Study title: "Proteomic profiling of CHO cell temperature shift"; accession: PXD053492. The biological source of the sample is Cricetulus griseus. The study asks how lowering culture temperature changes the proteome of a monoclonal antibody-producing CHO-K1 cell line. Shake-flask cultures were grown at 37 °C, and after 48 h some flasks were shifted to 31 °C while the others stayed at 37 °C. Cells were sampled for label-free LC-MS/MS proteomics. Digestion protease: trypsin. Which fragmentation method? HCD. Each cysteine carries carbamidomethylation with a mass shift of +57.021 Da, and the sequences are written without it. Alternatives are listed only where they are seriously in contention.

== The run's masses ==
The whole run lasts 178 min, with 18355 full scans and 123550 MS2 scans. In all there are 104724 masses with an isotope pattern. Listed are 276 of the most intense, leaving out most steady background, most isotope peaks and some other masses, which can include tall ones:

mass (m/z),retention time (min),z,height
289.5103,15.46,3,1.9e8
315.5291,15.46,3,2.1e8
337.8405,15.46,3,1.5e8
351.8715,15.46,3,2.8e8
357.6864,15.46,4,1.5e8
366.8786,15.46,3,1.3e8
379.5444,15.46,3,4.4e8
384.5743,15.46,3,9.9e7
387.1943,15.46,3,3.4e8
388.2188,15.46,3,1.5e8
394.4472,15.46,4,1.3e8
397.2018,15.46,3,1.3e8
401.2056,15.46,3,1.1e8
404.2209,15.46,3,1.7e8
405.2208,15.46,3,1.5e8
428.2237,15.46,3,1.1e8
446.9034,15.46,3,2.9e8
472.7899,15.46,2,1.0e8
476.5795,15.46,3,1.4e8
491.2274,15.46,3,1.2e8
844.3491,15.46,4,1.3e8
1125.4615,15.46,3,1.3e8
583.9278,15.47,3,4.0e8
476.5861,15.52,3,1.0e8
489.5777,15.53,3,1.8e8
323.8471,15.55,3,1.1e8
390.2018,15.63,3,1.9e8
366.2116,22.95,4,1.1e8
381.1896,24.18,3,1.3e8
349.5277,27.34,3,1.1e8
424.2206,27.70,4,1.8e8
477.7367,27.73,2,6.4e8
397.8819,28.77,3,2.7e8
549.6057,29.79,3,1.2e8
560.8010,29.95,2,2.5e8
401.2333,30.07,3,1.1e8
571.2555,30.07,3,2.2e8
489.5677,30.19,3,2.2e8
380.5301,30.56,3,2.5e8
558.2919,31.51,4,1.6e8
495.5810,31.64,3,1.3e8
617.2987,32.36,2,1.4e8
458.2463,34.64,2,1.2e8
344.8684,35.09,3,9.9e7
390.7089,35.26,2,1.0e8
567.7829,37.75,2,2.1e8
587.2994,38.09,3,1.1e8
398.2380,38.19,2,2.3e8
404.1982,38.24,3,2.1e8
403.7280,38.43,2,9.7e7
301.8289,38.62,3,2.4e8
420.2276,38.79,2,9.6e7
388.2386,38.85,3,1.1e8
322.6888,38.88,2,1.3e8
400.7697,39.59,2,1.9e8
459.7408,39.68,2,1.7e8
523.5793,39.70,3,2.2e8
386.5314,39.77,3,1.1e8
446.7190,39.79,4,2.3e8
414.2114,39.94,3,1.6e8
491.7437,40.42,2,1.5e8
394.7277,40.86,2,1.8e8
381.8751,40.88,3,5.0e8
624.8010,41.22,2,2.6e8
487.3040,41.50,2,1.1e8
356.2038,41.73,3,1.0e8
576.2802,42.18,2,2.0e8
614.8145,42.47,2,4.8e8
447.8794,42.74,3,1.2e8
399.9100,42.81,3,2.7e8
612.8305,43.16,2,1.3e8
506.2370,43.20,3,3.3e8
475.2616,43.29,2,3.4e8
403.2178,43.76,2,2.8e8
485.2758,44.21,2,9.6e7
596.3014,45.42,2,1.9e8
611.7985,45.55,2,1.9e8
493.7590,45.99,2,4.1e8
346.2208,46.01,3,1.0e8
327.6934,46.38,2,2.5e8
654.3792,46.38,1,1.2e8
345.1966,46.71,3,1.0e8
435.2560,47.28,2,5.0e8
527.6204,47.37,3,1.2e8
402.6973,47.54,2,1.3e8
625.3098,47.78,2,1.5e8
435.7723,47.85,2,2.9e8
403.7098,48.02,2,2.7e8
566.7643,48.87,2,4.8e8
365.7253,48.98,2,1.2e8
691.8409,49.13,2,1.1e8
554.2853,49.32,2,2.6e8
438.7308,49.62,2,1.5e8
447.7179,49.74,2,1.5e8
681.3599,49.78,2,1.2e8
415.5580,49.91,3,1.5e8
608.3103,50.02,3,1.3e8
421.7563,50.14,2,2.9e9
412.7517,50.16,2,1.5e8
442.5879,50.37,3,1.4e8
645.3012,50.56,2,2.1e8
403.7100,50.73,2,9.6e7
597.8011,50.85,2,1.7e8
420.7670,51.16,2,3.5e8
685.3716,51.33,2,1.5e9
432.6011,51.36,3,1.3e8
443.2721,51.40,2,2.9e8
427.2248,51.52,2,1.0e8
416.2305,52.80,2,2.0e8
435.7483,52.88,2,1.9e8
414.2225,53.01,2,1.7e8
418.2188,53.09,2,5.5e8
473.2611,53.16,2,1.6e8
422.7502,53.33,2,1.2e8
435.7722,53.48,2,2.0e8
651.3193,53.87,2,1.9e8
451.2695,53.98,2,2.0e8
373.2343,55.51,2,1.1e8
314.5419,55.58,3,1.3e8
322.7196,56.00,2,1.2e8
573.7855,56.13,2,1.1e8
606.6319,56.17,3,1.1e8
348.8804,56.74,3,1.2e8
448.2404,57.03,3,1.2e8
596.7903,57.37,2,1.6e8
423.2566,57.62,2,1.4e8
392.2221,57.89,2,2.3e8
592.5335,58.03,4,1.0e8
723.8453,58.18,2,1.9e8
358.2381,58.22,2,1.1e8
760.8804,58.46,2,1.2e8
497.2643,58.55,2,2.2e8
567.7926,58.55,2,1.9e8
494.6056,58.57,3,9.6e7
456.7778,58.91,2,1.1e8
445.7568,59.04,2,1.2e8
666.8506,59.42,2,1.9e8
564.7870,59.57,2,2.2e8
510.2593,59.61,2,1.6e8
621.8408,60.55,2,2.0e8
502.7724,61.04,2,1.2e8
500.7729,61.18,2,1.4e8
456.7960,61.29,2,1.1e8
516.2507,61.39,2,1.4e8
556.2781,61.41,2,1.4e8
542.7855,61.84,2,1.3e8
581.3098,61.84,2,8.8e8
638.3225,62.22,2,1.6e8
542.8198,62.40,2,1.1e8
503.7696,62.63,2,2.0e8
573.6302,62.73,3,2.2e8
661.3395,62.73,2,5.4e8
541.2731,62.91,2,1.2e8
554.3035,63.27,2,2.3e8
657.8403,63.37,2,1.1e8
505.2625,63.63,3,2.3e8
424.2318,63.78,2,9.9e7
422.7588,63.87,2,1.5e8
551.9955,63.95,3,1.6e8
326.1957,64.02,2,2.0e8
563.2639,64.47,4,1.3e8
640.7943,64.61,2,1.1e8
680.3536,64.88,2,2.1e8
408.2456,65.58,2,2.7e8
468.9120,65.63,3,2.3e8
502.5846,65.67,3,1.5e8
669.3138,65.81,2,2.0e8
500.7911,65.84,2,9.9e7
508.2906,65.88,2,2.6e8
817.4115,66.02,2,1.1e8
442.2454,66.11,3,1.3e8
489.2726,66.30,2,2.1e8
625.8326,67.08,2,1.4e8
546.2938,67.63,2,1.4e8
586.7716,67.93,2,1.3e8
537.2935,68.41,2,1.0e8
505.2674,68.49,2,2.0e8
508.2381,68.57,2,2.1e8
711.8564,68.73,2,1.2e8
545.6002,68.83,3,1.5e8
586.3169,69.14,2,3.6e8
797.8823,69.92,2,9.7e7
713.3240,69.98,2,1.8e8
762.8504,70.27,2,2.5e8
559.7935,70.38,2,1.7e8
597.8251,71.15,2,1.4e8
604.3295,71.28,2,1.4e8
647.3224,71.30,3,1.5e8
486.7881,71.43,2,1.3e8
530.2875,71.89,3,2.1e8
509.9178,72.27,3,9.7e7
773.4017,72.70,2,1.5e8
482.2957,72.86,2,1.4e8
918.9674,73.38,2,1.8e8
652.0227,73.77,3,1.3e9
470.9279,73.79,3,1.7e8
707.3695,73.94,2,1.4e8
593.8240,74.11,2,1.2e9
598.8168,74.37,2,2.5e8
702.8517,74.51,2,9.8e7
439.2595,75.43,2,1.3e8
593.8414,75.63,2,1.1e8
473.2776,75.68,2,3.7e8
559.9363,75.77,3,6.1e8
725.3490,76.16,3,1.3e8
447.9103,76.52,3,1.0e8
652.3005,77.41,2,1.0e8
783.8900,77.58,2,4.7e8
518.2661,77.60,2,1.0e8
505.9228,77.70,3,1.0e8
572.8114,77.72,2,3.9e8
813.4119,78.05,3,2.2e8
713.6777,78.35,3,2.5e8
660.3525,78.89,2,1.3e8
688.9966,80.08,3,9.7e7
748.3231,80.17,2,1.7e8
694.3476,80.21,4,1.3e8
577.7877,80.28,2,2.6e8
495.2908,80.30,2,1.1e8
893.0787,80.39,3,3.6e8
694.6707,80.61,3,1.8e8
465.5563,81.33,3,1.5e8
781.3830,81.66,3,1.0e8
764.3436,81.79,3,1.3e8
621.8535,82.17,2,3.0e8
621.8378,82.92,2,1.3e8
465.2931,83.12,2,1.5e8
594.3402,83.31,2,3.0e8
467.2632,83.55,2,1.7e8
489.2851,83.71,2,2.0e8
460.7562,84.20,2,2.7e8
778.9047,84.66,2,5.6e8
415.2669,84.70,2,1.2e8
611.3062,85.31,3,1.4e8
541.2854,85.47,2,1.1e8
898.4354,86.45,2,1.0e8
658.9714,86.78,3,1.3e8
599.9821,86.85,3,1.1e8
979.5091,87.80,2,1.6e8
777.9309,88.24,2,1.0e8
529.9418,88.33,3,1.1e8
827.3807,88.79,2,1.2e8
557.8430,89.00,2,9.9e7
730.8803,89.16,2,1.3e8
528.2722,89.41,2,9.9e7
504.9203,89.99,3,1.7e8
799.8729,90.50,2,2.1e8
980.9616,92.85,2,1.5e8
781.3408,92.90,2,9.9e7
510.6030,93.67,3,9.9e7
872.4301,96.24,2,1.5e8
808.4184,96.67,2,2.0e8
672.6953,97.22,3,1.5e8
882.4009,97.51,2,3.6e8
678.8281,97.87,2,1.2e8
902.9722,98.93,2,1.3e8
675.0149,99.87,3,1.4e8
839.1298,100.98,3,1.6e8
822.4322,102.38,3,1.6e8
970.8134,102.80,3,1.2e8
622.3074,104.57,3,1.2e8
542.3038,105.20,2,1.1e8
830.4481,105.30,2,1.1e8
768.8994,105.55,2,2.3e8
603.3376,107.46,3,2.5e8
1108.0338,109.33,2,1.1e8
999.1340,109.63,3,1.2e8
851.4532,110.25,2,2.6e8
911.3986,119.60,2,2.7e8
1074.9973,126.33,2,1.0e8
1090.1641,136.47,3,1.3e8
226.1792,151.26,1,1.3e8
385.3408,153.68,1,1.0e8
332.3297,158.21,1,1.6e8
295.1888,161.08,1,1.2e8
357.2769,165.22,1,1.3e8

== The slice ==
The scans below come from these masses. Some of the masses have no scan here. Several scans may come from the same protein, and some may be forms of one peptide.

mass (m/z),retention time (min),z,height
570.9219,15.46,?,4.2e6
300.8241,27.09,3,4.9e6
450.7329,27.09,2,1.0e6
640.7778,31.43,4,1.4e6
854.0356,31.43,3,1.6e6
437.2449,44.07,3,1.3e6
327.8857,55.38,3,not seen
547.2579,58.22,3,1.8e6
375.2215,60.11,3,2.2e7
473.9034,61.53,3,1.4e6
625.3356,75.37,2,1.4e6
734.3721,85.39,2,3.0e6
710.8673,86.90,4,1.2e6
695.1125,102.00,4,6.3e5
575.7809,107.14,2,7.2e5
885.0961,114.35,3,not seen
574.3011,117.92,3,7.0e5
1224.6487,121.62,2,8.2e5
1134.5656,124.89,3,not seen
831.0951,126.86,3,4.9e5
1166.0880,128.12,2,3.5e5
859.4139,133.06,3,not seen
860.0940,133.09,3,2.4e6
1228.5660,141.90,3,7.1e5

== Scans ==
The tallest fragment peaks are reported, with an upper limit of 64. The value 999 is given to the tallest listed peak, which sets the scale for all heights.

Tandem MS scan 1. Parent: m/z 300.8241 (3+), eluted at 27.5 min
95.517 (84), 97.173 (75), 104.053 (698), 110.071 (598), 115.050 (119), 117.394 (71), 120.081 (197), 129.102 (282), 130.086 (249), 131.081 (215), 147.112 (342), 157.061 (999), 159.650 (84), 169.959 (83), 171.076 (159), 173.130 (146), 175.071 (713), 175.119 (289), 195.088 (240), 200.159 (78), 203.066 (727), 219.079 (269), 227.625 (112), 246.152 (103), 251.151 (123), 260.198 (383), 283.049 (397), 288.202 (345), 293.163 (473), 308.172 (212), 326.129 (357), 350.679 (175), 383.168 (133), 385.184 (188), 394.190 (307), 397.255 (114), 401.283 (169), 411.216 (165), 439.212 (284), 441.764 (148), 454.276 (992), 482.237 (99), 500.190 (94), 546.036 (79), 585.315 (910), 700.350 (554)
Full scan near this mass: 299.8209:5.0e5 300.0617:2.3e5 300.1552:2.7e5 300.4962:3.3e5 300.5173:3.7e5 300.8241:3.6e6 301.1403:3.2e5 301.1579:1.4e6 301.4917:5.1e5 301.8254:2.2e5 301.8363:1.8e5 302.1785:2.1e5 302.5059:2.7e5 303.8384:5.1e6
Candidate peptides:
- ISDMGHLK	0.99
Source protein: Proliferating cell nuclear antigen (PCNA, P57761)
Peak assignments: y1 +K (147.112), y2 +L (260.198), y3 +H (397.255), y4 +G (454.276), y5 +M (585.315), y5++ (293.163), y6 +D (700.350), y6++ (350.679), y7++ +S (394.190), y1-H2O (129.102), y1-NH3 (130.086), y7-H2O++ (385.184), a2 (173.130), SD-CO internal (175.071), GH internal (195.088), SD internal (203.066), HL internal (251.151), GHL internal (308.172), MGH internal (326.129), MGHL internal (439.212), immonium M (104.053), immonium H (110.071)

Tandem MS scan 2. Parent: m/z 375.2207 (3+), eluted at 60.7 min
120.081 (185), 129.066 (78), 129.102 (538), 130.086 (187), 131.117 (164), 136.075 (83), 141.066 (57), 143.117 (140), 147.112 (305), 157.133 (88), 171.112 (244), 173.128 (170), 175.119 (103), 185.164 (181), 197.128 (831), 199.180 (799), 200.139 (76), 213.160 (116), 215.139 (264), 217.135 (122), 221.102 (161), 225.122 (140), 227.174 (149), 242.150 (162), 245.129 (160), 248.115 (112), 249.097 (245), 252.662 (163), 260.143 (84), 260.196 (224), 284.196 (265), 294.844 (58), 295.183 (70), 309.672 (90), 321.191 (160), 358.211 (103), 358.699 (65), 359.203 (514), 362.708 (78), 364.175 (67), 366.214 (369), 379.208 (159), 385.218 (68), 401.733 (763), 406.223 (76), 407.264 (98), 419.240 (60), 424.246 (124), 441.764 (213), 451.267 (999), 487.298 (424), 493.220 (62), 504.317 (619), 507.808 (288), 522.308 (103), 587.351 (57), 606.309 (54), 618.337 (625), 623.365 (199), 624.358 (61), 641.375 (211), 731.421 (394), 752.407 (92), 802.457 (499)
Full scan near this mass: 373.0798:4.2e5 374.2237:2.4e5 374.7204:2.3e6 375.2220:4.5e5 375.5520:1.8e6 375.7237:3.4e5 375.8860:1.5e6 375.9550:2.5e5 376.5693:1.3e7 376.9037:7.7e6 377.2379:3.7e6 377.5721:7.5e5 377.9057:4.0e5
Candidate peptides:
- QLLQHPFIK	0.90
Source protein: a variant or close relative of Serine/threonine-protein kinase 4 (Stk4, G3HLS6)
Peak assignments: y1 +K (147.112), y2 +I (260.196), y3 +F (407.264), y4 +P (504.317), y4++ (252.662), y5 +H (641.375), y5++ (321.191), y6++ +Q (385.218), y7++ +L (441.764), y7+++ (294.844), b2 +QL (242.150), b6++ (359.203), y1-H2O (129.102), y1-NH3 (130.086), y6-NH3 (752.407), b2-NH3 (225.122), PFI internal (358.211), LQH internal (379.208), immonium F (120.081)

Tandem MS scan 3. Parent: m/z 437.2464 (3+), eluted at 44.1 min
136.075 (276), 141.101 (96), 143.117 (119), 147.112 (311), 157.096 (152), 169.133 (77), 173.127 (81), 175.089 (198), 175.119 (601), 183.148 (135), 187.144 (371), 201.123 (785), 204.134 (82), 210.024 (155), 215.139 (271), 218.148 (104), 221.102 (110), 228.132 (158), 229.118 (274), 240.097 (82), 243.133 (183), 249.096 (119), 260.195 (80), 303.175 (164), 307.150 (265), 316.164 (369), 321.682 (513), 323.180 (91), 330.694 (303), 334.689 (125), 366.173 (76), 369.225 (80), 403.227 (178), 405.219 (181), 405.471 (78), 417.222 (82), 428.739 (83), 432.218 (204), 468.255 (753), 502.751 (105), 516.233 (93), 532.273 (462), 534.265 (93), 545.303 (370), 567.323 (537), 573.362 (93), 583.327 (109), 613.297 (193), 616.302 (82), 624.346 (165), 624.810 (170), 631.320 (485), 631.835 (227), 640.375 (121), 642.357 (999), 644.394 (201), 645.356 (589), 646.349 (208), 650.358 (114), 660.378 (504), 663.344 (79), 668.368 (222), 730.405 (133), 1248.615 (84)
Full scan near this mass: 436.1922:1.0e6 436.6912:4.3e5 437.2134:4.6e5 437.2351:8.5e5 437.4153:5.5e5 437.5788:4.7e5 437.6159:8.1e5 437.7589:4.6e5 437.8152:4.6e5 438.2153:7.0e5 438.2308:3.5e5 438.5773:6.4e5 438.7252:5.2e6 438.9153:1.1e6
Candidate peptides:
- RPVDVTPLEQR	0.99
Source protein: Coiled-coil domain-containing protein 90B, mitochondrial isoform X1 (Ccdc90b, A0A9J7FM56)
Peak assignments: y1 +R (175.119), y2 +Q (303.175), y3 +E (432.218), y4 +L (545.303), y5 +P (642.357), y5++ (321.682), b4 (468.255), b5 +V (567.323), b6 +T (668.368), b6++ (334.689), y5-H2O (624.346), b6-H2O (650.358), a6 (640.375)

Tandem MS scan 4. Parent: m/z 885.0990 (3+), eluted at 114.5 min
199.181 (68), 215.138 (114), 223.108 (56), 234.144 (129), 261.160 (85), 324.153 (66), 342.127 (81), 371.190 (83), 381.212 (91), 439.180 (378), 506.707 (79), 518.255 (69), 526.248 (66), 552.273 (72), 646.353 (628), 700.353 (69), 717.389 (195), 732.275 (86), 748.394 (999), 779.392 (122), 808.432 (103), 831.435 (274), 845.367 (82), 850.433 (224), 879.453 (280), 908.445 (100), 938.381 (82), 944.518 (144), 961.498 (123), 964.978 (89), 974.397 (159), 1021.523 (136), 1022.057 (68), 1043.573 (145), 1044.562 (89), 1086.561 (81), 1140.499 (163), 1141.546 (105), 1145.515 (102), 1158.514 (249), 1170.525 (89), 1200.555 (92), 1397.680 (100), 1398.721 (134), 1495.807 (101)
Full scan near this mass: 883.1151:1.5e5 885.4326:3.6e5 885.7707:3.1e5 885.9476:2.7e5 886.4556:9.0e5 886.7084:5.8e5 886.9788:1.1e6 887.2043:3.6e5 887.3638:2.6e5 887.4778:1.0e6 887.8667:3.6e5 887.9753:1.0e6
Candidate peptides:
- ELGEGEETELAPPEDLLNAPPAFSK	0.90
Source protein: Reticulophagy regulator 2 isoform X3 (Retreg2, A0A9J7FBZ1)
Peak assignments: y2 +SK (234.144), y3 +F (381.212), y6 +PPA (646.353), y7 +A (717.389), y8 +N (831.435), y9 +L (944.518), y13 (1398.721), y14++ +P (748.394), b9 (974.397), b11 +LA (1158.514), b11-H2O (1140.499), a2 (215.138), PPE internal (324.153), PED internal (342.127), PPED internal (439.180)

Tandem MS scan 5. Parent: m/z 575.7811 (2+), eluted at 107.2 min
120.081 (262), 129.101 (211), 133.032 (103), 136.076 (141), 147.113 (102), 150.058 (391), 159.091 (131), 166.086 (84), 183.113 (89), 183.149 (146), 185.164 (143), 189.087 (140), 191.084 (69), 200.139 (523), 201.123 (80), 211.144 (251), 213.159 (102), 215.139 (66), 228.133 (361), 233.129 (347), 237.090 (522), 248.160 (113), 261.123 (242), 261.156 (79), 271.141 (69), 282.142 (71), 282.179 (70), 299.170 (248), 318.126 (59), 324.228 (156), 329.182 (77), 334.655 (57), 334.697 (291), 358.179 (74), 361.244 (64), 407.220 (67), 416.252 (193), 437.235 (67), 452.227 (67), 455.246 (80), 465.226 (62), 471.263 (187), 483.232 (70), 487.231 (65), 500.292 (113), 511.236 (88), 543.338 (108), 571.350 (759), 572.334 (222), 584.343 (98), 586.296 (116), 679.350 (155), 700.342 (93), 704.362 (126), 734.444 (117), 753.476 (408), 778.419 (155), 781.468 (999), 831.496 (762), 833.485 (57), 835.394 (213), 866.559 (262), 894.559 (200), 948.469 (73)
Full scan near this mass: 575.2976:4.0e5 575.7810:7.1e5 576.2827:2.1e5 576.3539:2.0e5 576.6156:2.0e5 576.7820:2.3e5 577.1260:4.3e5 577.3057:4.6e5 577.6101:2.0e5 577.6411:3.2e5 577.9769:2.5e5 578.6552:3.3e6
Candidate peptides:
- NLAMGVNLTSM	0.99
Source protein: Proliferating cell nuclear antigen (PCNA, P57761)
Peak assignments: y1 +M (150.058), y2 +S (237.090), b2 +NL (228.133), b3 +A (299.170), b5 +MG (487.231), b6 +V (586.296), b7 +N (700.342), b3-NH3 (282.142), a2 (200.139), GVN internal (271.141), NLT internal (329.182)

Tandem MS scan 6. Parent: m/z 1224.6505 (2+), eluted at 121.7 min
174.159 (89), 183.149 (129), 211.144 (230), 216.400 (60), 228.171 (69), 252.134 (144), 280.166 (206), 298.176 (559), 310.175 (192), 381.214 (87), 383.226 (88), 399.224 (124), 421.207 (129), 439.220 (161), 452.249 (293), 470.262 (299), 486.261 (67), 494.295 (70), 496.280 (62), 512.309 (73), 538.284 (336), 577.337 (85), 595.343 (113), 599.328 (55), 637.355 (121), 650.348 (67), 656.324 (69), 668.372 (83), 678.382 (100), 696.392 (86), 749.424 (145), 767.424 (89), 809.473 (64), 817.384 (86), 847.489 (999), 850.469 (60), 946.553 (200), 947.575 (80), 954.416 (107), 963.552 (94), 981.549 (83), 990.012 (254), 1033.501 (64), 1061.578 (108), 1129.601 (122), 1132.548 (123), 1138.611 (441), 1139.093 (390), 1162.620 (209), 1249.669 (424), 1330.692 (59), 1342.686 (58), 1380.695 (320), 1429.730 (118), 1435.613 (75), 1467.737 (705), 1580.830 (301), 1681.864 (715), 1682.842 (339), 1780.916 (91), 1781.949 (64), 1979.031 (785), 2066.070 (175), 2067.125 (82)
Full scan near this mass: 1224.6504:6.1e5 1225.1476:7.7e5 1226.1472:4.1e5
Candidate peptides:
- ATPLSPTVTLSMSTDVPLVVEYK	0.99
Source protein: Proliferating cell nuclear antigen (PCNA, P57761)
Peak assignments: y2 +YK (310.175), y3 +E (439.220), y4 +V (538.284), y5 +V (637.355), y7 +PL (847.489), y8 +V (946.553), y9 +D (1061.578), y10 +T (1162.620), y11 +S (1249.669), y12 +M (1380.695), y13 +S (1467.737), y14 +L (1580.830), y15 +T (1681.864), y16 +V (1780.916), y18 +PT (1979.031), y18++ (990.012), y19 +S (2066.070), y21++ +PL (1138.611), b4 (383.226), b5 +S (470.262), b7 +PT (668.372), b8 +V (767.424), b10 +TL (981.549), y3-H2O (421.207), y21-H2O++ (1129.601), b3-H2O (252.134), b5-H2O (452.249), b7-H2O (650.348), b8-H2O (749.424), b9-H2O (850.469), b10-H2O (963.552), PL-CO internal (183.149), PL internal (211.144), PLS-H2O internal (280.166), PLS internal (298.176), TPLS internal (399.224), PTVTL internal (512.309), PLSPTV internal (595.343)

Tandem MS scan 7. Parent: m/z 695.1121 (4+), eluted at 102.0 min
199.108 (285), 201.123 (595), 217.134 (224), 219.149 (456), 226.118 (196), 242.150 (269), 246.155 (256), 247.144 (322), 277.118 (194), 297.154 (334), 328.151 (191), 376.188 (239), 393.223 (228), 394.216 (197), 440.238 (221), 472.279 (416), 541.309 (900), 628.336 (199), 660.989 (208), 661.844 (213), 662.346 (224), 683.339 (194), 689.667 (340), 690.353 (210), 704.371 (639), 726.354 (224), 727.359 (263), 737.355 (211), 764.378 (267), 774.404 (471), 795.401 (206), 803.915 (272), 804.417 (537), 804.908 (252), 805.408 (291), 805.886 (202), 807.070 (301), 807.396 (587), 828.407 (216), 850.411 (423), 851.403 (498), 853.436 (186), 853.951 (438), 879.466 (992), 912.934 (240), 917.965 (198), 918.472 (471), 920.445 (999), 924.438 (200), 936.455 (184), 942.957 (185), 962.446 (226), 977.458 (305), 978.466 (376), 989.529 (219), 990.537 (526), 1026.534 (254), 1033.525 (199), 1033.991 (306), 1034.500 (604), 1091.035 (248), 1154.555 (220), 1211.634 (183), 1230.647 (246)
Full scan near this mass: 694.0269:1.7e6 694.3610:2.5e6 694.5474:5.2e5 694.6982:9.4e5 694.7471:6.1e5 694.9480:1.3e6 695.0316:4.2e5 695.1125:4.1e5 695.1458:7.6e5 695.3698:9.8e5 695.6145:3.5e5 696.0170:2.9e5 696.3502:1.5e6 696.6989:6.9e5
Candidate peptides:
- FPPEEHPVLALPGAPAQFPVLEEHR	0.60
Source protein: GDP-fucose protein O-fucosyltransferase 1 (POFUT1, P83337), if the peptide is right
Peak assignments: y5 (683.339), y7 +PV (879.466), y7++ (440.238), y8 +F (1026.534), y11++ +PAQ (661.844), y14++ +PGA (774.404), b11 (1230.647), y4-NH3++ (277.118), a2 (217.134), y11++ 13C (662.346)

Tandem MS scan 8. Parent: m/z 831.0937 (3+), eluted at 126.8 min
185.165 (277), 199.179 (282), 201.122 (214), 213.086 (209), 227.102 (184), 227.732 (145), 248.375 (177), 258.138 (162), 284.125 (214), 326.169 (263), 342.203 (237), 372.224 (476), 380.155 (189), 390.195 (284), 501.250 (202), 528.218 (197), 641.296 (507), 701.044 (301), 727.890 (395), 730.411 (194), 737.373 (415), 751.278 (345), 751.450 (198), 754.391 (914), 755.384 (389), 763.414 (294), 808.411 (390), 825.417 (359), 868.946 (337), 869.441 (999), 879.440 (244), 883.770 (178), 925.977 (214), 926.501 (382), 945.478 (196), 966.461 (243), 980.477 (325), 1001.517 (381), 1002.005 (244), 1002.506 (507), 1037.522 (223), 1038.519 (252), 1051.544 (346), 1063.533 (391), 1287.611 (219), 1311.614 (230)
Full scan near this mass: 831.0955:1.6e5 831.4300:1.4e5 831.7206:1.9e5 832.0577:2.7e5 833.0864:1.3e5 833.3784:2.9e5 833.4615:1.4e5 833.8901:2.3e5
Candidate peptides: none found

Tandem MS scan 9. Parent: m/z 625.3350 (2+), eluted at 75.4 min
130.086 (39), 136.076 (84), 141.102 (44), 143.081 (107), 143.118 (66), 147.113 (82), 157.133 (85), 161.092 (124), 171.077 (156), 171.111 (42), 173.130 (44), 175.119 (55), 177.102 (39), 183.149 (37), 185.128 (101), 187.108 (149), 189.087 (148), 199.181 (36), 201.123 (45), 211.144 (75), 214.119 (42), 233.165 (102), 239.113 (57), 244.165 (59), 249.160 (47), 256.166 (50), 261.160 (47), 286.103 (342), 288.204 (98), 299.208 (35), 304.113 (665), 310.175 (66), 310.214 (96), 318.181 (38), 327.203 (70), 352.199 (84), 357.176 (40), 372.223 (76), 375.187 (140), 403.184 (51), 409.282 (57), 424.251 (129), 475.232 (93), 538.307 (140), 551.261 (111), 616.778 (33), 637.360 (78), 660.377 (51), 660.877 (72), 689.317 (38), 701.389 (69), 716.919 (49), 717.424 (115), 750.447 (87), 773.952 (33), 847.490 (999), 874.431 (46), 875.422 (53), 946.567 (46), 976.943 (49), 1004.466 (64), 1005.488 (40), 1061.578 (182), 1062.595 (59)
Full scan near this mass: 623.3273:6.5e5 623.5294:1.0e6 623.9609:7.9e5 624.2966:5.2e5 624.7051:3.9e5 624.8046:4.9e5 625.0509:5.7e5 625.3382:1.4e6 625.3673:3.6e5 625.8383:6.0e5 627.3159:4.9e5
Relative to scan 6, the neutral mass is about 1198.63 Da lighter. The peaks in common include scan 6's y2, y5, y7, y8 and y9.
Candidate peptides:
- STDVPLVVEYK	0.99
Source protein: Proliferating cell nuclear antigen (PCNA, P57761)
Peak assignments: y1 +K (147.113), y2 +Y (310.175), y5 +VVE (637.360), y6 +L (750.447), y7 +P (847.490), y7++ (424.251), y8 +V (946.567), y9 +D (1061.578), b2 +ST (189.087), b3 +D (304.113), b4 +V (403.184), y1-NH3 (130.086), b2-H2O (171.077), b3-H2O (286.103), a2 (161.092), a4 (375.187), PL-CO internal (183.149), PL internal (211.144), VPL internal (310.214), VPLV internal (409.282), PLVVEY internal (701.389), immonium Y (136.076)

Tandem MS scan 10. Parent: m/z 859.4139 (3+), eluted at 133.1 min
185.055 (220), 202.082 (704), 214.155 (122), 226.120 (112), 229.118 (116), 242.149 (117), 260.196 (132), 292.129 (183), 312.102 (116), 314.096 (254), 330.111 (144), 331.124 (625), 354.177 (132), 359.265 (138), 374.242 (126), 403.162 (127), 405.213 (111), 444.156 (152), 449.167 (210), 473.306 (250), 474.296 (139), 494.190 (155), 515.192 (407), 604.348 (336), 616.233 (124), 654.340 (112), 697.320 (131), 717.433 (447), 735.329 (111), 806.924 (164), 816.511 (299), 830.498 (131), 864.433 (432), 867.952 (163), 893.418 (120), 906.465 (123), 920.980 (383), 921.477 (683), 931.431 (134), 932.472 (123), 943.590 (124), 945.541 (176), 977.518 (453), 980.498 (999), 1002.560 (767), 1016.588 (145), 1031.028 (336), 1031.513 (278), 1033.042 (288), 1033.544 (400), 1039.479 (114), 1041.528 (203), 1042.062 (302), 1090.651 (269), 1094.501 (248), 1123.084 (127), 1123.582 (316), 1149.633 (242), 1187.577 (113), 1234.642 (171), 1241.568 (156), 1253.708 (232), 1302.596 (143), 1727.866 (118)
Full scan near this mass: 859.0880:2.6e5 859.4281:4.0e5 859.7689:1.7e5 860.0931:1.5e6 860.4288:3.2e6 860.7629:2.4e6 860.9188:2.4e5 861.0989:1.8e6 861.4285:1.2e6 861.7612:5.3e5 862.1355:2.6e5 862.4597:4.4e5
Candidate peptides: no reliable match

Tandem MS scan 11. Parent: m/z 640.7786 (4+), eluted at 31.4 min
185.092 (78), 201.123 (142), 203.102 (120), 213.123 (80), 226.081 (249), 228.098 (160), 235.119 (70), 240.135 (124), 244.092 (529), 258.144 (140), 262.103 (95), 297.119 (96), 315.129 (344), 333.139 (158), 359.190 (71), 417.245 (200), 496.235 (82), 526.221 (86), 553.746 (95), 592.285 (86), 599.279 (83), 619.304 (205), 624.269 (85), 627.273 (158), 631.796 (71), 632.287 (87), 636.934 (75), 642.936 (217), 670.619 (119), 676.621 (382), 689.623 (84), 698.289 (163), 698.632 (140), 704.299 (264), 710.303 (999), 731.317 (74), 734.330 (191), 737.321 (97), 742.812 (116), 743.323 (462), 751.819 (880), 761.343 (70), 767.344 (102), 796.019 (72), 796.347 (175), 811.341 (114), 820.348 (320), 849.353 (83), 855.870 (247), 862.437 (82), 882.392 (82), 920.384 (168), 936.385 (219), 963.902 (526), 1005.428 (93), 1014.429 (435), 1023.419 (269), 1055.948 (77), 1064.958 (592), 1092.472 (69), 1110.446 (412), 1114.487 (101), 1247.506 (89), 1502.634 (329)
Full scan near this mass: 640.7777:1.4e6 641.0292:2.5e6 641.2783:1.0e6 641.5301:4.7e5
Candidate peptides:
- SSSAVTTSEAHPSAHSSSDDSDLER	0.99
Source protein: Vasodilator-stimulated phosphoprotein (Vasp, A0A9J7JY26)
Peak assignments: y3 +LER (417.245), y5 +SD (619.304), y6 +D (734.330), y7 +D (849.353), y8 +S (936.385), y9 +S (1023.419), y10 +S (1110.446), y11 +H (1247.506), y11++ (624.269), y14 +PSA (1502.634), y14++ (751.819), y15++ +H (820.348), y16++ +A (855.870), y17++ +E (920.384), y18++ +S (963.902), y18+++ (642.936), y19++ +T (1014.429), y19+++ (676.621), y20++ +T (1064.958), y20+++ (710.303), y21++ +V (1114.487), y21+++ (743.323), y23+++ +SA (796.019), b3 +SSS (262.103), b4 +A (333.139), y14-H2O++ (742.812), y15-H2O++ (811.341), y20-H2O++ (1055.948), b3-H2O (244.092), b4-H2O (315.129), PS internal (185.092), VT internal (201.123), TT internal (203.102), HP internal (235.119), SAV-H2O internal (240.135), SAV internal (258.144), SAVT internal (359.190), y23+++ 13C (796.347)

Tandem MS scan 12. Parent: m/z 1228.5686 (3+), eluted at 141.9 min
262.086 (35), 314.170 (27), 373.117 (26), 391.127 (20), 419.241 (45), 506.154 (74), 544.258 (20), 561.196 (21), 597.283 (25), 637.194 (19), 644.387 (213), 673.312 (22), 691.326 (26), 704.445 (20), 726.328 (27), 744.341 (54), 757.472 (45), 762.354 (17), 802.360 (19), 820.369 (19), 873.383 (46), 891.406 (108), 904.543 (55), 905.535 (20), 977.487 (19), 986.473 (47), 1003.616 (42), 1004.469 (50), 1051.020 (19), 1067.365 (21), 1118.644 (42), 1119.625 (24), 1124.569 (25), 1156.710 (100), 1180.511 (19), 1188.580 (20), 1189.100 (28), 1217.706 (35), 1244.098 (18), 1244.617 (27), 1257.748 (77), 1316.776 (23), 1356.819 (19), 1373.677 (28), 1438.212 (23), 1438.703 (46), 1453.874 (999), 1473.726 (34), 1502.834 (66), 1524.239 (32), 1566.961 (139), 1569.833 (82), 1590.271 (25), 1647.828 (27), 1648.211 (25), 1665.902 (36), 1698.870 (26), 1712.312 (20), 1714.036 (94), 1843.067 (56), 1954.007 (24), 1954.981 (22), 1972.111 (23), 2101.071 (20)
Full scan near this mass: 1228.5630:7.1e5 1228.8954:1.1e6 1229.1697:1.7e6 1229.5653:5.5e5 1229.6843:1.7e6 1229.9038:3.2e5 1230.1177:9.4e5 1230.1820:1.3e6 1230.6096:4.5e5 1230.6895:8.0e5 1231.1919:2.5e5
Candidate peptides:
- CTEDMTAEELQQFFCQYGEVVDVFIPKPFR	0.99
Source protein: TAR DNA-binding protein 43 (Tardbp, A0A8C2LUF5)
Peak assignments: y3 +PFR (419.241), y5 +PK (644.387), y6 +I (757.472), y7 +F (904.543), y8 +V (1003.616), y9 +D (1118.644), y10 +V (1217.706), y11 +V (1316.776), y13 +GE (1502.834), y14 +Y (1665.902), y16 +CQ (1954.007), y16++ (977.487), y17 +F (2101.071), y17++ (1051.020), y18++ +F (1124.569), y19++ +Q (1188.580), y22++ +ELQ (1373.677), y23++ +E (1438.212), y24++ +A (1473.726), y25++ +T (1524.239), b2 +CT (262.086), b3 +E (391.127), b4 +D (506.154), b5 +M (637.194), b9 (1067.365), y20-NH3++ (1244.098), b3-H2O (373.117), y23++ 13C (1438.703)
Further peaks fit a co-eluting peptide: AELATEEFLPVTPILEGFVILR (2+), giving b3 (314.170), y6 (704.445), b7 (744.341), b8 (891.406), y10 (1156.710), y12 (1356.819), y13 (1453.874), y14 (1566.961), y15 (1714.036), y16 (1843.067), y17 (1972.111)

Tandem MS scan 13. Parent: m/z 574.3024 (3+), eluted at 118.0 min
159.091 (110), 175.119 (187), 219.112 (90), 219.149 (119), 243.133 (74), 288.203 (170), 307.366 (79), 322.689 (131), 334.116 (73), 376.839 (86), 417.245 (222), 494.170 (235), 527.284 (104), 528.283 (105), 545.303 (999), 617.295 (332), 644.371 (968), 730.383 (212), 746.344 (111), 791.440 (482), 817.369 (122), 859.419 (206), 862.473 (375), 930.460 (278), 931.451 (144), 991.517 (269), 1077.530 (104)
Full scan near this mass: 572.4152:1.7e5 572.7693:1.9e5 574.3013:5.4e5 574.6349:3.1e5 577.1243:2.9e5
Candidate peptides:
- MKEDIIEAFVQELR	0.99
Source protein: Vasodilator-stimulated phosphoprotein (Vasp, A0A9J7JY26)
Peak assignments: y1 +R (175.119), y2 +L (288.203), y3 +E (417.245), y4 +Q (545.303), y5 +V (644.371), y5++ (322.689), y6 +F (791.440), y7 +A (862.473), y8 +E (991.517), b5 (617.295), b6 +I (730.383), b7 +E (859.419), b8 +A (930.460), b9 +F (1077.530), y4-NH3 (528.283), AF internal (219.112), IE internal (243.133)

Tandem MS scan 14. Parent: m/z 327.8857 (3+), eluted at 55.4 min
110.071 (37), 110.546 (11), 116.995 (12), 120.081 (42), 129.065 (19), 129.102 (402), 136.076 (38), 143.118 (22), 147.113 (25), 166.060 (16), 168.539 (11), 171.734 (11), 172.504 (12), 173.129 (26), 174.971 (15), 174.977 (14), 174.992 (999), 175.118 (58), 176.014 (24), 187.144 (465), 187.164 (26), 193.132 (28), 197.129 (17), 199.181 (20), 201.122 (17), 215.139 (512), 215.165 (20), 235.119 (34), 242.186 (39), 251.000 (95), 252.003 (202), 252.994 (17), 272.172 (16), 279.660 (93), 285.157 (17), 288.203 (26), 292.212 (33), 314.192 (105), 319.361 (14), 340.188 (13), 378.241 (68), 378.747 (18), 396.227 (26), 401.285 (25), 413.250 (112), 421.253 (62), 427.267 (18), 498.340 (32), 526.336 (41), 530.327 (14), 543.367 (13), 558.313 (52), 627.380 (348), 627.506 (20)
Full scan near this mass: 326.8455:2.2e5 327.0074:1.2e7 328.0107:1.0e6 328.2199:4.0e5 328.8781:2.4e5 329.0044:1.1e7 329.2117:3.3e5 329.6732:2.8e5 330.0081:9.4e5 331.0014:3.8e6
Candidate peptides:
- ILKEPIIR	0.99
Source protein: Cell division cycle protein 27 homolog (Cdc27, A0A9J7GIC0)
Peak assignments: y1 +R (175.118), y2 +I (288.203), y3 +I (401.285), y4 +P (498.340), y5 +E (627.380), y5++ (314.192), y6++ +K (378.241), a2 (199.181)

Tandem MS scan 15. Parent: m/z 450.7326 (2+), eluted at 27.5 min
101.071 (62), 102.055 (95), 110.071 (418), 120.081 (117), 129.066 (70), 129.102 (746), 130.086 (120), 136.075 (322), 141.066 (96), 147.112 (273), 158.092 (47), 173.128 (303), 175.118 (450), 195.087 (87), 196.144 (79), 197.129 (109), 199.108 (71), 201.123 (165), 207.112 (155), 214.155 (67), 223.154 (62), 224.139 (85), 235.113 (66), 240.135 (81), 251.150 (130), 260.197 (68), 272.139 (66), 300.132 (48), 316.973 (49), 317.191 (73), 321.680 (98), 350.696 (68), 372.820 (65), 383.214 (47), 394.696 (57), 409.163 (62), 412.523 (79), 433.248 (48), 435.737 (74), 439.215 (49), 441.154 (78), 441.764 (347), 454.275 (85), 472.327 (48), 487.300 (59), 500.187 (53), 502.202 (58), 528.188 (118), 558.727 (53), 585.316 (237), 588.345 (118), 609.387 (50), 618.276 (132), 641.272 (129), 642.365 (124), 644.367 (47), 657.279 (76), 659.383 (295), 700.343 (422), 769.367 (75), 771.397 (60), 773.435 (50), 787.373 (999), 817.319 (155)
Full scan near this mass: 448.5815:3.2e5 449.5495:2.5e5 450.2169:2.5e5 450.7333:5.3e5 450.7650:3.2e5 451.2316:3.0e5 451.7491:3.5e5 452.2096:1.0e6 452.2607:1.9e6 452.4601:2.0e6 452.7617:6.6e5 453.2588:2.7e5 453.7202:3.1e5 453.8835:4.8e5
Same neutral mass as scan 1, at another charge and at about the same time. The peaks in common include that scan's y1, y2, y4, y5 and y6.
Candidate peptides:
- ISDMGHLK	0.99
Source protein: Proliferating cell nuclear antigen (PCNA, P57761)
Peak assignments: y1 +K (147.112), y2 +L (260.197), y4 +GH (454.275), y5 +M (585.316), y6 +D (700.343), y7 +S (787.373), b2 +IS (201.123), b6 (641.272), y1-H2O (129.102), y1-NH3 (130.086), y7-H2O (769.367), a2 (173.128), DMGH internal (441.154), immonium H (110.071)

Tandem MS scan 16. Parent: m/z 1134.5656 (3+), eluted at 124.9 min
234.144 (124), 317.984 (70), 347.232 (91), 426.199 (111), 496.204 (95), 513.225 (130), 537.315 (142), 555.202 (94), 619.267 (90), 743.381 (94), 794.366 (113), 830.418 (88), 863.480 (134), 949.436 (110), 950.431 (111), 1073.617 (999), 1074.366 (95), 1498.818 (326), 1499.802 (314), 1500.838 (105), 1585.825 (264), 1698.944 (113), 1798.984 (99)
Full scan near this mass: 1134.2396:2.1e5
Candidate peptides:
- YSLNTDSSVSYIDSAVISPDNVPLGTGTSILSK isolated at M+1	0.45
- YSLN(deam)TDSSVSYIDSAVISPDNVPLGTGTSILSK	0.10
Deamidation and a 13C precursor both add about 1 Da.
Source protein: Cell division cycle protein 27 homolog (Cdc27, A0A9J7GIC0), if the peptide is right
Peak assignments, assuming the first: y2 +SK (234.144), y3 +L (347.232), y9 (863.480), y11 +PL (1073.617), y11++ (537.315), y15 (1498.818), y16 +S (1585.825), y17 +I (1698.944), b9-H2O (949.436), PDNV internal (426.199), b9-H2O 13C (950.431)

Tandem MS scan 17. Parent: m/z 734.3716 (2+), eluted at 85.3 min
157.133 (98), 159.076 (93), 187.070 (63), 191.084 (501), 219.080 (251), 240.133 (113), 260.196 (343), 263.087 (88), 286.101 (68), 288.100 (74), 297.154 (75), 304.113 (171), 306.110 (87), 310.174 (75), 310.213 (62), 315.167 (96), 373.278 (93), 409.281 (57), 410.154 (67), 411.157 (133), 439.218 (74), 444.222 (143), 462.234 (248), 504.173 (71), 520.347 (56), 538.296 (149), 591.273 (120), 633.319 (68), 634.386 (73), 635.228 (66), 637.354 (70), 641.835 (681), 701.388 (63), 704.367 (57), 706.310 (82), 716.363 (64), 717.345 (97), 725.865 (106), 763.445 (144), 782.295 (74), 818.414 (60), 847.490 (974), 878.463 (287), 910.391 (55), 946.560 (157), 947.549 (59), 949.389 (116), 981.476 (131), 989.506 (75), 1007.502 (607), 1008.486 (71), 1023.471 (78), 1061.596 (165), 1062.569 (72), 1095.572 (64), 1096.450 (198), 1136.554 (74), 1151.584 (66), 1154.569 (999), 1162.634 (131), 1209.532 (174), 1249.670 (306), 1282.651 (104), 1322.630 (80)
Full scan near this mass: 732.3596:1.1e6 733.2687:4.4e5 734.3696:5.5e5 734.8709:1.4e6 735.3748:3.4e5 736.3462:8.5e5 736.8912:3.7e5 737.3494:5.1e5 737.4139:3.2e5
Against scan 9, the neutral mass is about 218.07 Da heavier. The peaks in common include that scan's y2, y5, y7, y8 and y9.
Candidate peptides:
- SMSTDVPLVVEYK	0.99
Source protein: Proliferating cell nuclear antigen (PCNA, P57761)
Peak assignments: y2 +YK (310.174), y3 +E (439.218), y5 +VV (637.354), y7 +PL (847.490), y8 +V (946.560), y9 +D (1061.596), y10 +T (1162.634), y11 +S (1249.670), b2 +SM (219.080), b3 +S (306.110), b3-H2O (288.100), b5-H2O (504.173), a2 (191.084), prec-NH3++ (725.865), STD-H2O internal (286.101), STD internal (304.113), VPL internal (310.213), VPLV internal (409.281), PLVVEY internal (701.388)

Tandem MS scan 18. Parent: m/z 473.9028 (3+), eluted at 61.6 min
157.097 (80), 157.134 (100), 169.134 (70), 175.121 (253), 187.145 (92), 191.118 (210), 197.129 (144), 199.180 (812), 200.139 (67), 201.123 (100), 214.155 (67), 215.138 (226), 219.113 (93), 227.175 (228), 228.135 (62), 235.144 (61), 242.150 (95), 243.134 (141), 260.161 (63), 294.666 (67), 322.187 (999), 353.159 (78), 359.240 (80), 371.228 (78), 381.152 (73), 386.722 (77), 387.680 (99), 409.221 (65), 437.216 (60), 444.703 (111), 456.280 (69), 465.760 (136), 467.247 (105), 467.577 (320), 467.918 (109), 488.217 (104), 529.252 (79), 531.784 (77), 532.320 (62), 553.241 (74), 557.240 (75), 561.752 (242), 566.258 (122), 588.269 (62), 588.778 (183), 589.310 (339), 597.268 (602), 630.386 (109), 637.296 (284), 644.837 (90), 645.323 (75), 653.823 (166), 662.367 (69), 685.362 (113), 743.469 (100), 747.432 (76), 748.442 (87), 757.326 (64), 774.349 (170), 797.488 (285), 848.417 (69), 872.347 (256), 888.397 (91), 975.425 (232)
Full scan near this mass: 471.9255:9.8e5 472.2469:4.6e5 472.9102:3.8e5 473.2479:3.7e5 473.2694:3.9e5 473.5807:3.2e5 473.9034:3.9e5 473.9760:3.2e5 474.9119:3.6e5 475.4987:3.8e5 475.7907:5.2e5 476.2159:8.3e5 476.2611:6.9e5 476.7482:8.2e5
Candidate peptides:
- IIAFSNHAEDFR	0.99
Source protein: Peroxiredoxin-2 (PRDX2, Q8K3U7)
Peak assignments: y1 +R (175.121), y2 +F (322.187), y3 +D (437.216), y3++ (219.113), y4 +E (566.258), y5 +A (637.296), y6 +H (774.349), y6++ (387.680), y7 +N (888.397), y7++ (444.703), y8 +S (975.425), y8++ (488.217), y9++ +F (561.752), y10++ +A (597.268), y11++ +I (653.823), b2 +II (227.175), b5 +AFS (532.320), y6-NH3 (757.326), y9-NH3++ (553.241), y10-H2O++ (588.269), a2 (199.180)

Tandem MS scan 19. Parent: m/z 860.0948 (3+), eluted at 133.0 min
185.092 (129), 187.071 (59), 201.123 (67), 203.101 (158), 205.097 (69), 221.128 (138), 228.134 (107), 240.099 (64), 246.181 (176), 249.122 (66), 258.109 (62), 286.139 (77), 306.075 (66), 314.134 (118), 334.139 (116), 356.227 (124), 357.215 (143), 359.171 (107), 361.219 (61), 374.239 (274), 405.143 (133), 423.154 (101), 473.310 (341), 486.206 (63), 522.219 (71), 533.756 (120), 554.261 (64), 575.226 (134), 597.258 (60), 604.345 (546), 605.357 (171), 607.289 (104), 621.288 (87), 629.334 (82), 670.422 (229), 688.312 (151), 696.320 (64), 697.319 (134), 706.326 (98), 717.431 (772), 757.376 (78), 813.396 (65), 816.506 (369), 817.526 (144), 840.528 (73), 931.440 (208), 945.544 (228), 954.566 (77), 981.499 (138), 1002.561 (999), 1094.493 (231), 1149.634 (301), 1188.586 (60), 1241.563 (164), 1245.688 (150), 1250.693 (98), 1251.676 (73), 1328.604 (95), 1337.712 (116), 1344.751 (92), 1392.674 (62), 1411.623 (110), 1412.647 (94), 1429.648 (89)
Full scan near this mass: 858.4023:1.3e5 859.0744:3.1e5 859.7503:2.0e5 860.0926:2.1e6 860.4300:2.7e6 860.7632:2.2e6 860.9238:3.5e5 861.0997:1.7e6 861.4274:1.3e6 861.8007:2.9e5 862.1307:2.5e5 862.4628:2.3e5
Candidate peptides:
- TTEQDLKDYFSTFGEVLMVQVK	0.99
Source protein: TAR DNA-binding protein 43 (Tardbp, A0A8C2LUF5)
Peak assignments: y2 +VK (246.181), y3 +Q (374.239), y4 +V (473.310), y5 +M (604.345), y6 +L (717.431), y7 +V (816.506), y8 +E (945.544), y9 +G (1002.561), y10 +F (1149.634), y11 +T (1250.693), y12 +S (1337.712), y20++ (1188.586), b2 +TT (203.101), b5 +EQD (575.226), b6 +L (688.312), b8 +KD (931.440), b9 +Y (1094.493), b10 +F (1241.563), b10++ (621.288), b11 +S (1328.604), b12 +T (1429.648), y3-H2O (356.227), y3-NH3 (357.215), b2-H2O (185.092), b3-H2O (314.134), b12-H2O (1411.623), b12-H2O++ (706.326), GE internal (187.071), FG internal (205.097), TF-CO internal (221.128), VQ internal (228.134), EQ-H2O internal (240.099), TF internal (249.122), EQ internal (258.109), GEV internal (286.139), FGE internal (334.139), MVQ internal (359.171), KDYF internal (554.261)

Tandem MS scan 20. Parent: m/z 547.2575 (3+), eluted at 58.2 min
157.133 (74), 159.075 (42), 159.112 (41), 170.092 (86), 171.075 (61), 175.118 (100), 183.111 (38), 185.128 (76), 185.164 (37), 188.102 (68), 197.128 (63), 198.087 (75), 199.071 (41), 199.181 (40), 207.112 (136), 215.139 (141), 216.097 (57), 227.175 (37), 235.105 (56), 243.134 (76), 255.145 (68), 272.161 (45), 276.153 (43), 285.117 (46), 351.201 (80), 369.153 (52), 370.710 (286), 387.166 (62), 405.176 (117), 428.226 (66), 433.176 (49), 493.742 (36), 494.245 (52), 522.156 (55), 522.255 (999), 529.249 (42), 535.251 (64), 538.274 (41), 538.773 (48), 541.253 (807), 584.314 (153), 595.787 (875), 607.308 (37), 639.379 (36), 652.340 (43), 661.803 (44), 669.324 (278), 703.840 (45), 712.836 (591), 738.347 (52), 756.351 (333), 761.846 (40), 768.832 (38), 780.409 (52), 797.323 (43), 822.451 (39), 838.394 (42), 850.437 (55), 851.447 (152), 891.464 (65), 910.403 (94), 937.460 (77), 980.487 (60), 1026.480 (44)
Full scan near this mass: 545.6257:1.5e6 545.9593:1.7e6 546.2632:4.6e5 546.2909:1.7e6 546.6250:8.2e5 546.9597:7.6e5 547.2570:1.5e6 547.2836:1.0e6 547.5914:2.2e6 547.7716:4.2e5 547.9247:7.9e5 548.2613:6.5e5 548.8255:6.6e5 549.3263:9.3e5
Candidate peptides:
- QSSFFGMDRPSQPR	0.99
Source protein: GDP-fucose protein O-fucosyltransferase 1 (POFUT1, P83337)
Peak assignments: y1 +R (175.118), y5 (584.314), y6++ +R (370.710), y7++ +D (428.226), y8++ +M (493.742), y9++ +G (522.255), y10++ +F (595.787), y11++ +F (669.324), y12++ +S (712.836), y13++ +S (756.351), b2 +QS (216.097), y2-NH3 (255.145), y9-NH3 (1026.480), y12-H2O++ (703.840), b2-H2O (198.087), b2-NH3 (199.071), b3-H2O (285.117), b4-NH3 (433.176), a2 (188.102), prec-H2O+++ (541.253), SF-CO internal (207.112), SF internal (235.105)

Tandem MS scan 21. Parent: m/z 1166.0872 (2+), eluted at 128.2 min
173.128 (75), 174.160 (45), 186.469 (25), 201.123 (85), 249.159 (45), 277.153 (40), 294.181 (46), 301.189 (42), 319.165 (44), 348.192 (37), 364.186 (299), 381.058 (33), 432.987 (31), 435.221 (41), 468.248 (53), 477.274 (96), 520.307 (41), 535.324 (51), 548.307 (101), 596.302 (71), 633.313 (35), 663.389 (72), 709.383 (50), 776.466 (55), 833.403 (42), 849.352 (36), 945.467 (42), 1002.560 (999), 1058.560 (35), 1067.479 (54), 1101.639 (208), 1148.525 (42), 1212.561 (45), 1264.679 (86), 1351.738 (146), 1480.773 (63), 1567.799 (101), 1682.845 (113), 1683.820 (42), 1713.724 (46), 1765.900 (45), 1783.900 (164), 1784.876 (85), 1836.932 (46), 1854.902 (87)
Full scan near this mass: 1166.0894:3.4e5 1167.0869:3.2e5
Candidate peptides:
- SIYIATDSESYVPEIQQLFK	0.99
Source protein: GDP-fucose protein O-fucosyltransferase 1 (POFUT1, P83337)
Peak assignments: y2 +FK (294.181), y4 +QL (535.324), y5 +Q (663.389), y6 +I (776.466), y8 +PE (1002.560), y9 +V (1101.639), y10 +Y (1264.679), y11 +S (1351.738), y12 +E (1480.773), y13 +S (1567.799), y14 +D (1682.845), y15 +T (1783.900), y16 +A (1854.902), b2 +SI (201.123), b3 +Y (364.186), b4 +I (477.274), b5 +A (548.307), b10 (1067.479), y2-NH3 (277.153), y16-H2O (1836.932), b8-H2O (833.403), b11-H2O (1212.561), a2 (173.128), YIA internal (348.192), PEIQ internal (468.248), PEIQQ internal (596.302), PEIQQL internal (709.383)

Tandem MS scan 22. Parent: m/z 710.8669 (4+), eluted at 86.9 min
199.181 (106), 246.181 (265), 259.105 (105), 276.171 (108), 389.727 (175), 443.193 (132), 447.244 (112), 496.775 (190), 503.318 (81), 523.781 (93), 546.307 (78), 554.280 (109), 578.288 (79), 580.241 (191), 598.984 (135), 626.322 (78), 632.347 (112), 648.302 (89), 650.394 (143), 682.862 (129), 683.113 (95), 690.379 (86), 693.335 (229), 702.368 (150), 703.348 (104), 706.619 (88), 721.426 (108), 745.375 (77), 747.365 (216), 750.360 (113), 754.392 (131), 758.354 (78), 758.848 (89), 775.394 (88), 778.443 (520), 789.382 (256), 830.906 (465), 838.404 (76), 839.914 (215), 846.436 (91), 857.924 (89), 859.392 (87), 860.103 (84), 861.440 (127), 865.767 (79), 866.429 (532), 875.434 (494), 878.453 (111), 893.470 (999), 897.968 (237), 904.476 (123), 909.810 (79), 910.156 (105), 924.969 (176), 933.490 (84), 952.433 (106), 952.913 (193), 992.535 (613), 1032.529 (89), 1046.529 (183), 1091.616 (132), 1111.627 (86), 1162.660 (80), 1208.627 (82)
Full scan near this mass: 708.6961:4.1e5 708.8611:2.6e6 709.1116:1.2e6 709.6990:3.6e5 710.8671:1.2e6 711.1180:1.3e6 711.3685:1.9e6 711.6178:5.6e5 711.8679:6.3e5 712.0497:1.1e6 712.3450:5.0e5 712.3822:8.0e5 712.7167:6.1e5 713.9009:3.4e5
Candidate peptides:
- (ac)-ASGNAHIGKPAPDFTATAVVDGAFKEVK	0.99
Source protein: Peroxiredoxin-2 (PRDX2, Q8K3U7)
Peak assignments: y2 +VK (246.181), y4 +KE (503.318), y5 +F (650.394), y6 +A (721.426), y7 +G (778.443), y7++ (389.727), y8 +D (893.470), y8++ (447.244), y9 +V (992.535), y9++ (496.775), y10 +V (1091.616), y10++ (546.307), y11 +A (1162.660), y12++ +T (632.347), y17++ (897.968), y17+++ (598.984), y18++ +A (933.490), y27+++ (909.810), b5 (443.193), b6 +H (580.241), b7 +I (693.335), b8 +G (750.360), b9 +K (878.453), b11 +PA (1046.529), b11++ (523.781), b14++ +PDF (703.348), b16++ +TA (789.382), b17++ +T (839.914), b18++ +A (875.434), b19++ +V (924.969), b26+++ (865.767), b17-H2O++ (830.906), b18-H2O++ (866.429), prec-NH3++++ (706.619), SGN internal (259.105), FK internal (276.171)

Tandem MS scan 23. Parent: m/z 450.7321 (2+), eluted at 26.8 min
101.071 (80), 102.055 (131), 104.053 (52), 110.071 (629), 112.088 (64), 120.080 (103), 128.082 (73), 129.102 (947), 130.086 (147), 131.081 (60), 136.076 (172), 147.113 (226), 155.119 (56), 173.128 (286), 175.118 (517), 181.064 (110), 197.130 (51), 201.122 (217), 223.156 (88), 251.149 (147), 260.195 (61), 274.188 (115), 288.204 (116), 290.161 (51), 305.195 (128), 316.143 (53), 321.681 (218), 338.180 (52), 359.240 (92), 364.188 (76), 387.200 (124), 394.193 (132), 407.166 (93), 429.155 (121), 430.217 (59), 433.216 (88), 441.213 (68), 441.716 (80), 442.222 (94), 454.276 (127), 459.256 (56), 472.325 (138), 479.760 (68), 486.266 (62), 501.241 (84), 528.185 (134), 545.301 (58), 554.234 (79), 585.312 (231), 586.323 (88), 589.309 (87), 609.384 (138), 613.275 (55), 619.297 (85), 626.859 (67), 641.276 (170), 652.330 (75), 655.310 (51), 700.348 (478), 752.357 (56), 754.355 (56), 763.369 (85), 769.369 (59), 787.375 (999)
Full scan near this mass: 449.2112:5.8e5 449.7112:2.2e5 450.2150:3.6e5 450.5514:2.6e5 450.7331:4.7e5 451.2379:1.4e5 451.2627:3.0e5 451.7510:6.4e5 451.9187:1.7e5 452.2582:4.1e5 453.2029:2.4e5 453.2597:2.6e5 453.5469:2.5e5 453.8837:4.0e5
Same neutral mass as scan 1, in a different charge state. Recurring here: that scan's y1, y2, y4, y5, y6 and y7++.
Candidate peptides:
- ISDMGHLK	0.99
Source protein: Proliferating cell nuclear antigen (PCNA, P57761)
Peak assignments: y1 +K (147.113), y2 +L (260.195), y4 +GH (454.276), y5 +M (585.312), y6 +D (700.348), y7 +S (787.375), y7++ (394.193), b2 +IS (201.122), b6 (641.276), b7 +L (754.355), y1-H2O (129.102), y1-NH3 (130.086), y7-H2O (769.369), a2 (173.128), a6 (613.275), prec-NH3++ (442.222), HL-CO internal (223.156), HL internal (251.149), immonium M (104.053), immonium H (110.071)

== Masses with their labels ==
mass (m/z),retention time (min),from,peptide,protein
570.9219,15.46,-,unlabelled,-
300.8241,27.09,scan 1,ISDMGHLK,PCNA
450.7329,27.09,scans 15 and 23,ISDMGHLK,PCNA
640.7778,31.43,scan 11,SSSAVTTSEAHPSAHSSSDDSDLER,Vasp
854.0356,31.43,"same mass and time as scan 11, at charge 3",SSSAVTTSEAHPSAHSSSDDSDLER,Vasp
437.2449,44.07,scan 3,RPVDVTPLEQR,Ccdc90b
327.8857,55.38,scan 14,ILKEPIIR,Cdc27
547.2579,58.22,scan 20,QSSFFGMDRPSQPR,POFUT1
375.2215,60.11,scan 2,QLLQHPFIK,a variant or close relative of Stk4
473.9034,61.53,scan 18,IIAFSNHAEDFR,PRDX2
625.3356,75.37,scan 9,STDVPLVVEYK,PCNA
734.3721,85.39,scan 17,SMSTDVPLVVEYK,PCNA
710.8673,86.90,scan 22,(ac)-ASGNAHIGKPAPDFTATAVVDGAFKEVK,PRDX2
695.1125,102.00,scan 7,FPPEEHPVLALPGAPAQFPVLEEHR (uncertain),"POFUT1, if the peptide is right"
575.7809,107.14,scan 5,NLAMGVNLTSM,PCNA
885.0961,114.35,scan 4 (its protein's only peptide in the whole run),ELGEGEETELAPPEDLLNAPPAFSK,Retreg2 (rests on one peptide)
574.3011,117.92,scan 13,MKEDIIEAFVQELR,Vasp
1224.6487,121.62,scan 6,ATPLSPTVTLSMSTDVPLVVEYK,PCNA
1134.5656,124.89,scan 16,YSLNTDSSVSYIDSAVISPDNVPLGTGTSILSK isolated at M+1 (only a guess),"Cdc27, if the peptide is right"
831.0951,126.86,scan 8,unlabelled,-
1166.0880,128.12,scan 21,SIYIATDSESYVPEIQQLFK,POFUT1
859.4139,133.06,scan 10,unlabelled,-
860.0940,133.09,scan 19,TTEQDLKDYFSTFGEVLMVQVK,Tardbp
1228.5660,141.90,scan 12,CTEDMTAEELQQFFCQYGEVVDVFIPKPFR,Tardbp

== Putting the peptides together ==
- Scans 1, 5, 6, 9, 15, 17 and 23: 5 peptides of Proliferating cell nuclear antigen (PCNA, P57761). These scans cover residues 65-75 and 218-248 of its 261 residues.
- Scans 11 and 13: 2 peptides of Vasodilator-stimulated phosphoprotein (Vasp, A0A9J7JY26). These scans cover residues 317-341 and 357-370 of its 375 residues.
- Scans 12 and 19: 2 peptides of TAR DNA-binding protein 43 (Tardbp, A0A8C2LUF5). These scans cover residues 115-136 and 198-227 of its 414 residues.
- Scans 18 and 22: 2 peptides of Peroxiredoxin-2 (PRDX2, Q8K3U7). These scans cover residues 2-29 and 55-66 of its 198 residues.
- Scans 20 and 21: 2 peptides of GDP-fucose protein O-fucosyltransferase 1 (POFUT1, P83337). These scans cover residues 309-328 and 376-389 of its 392 residues. Scan 7 may belong here too.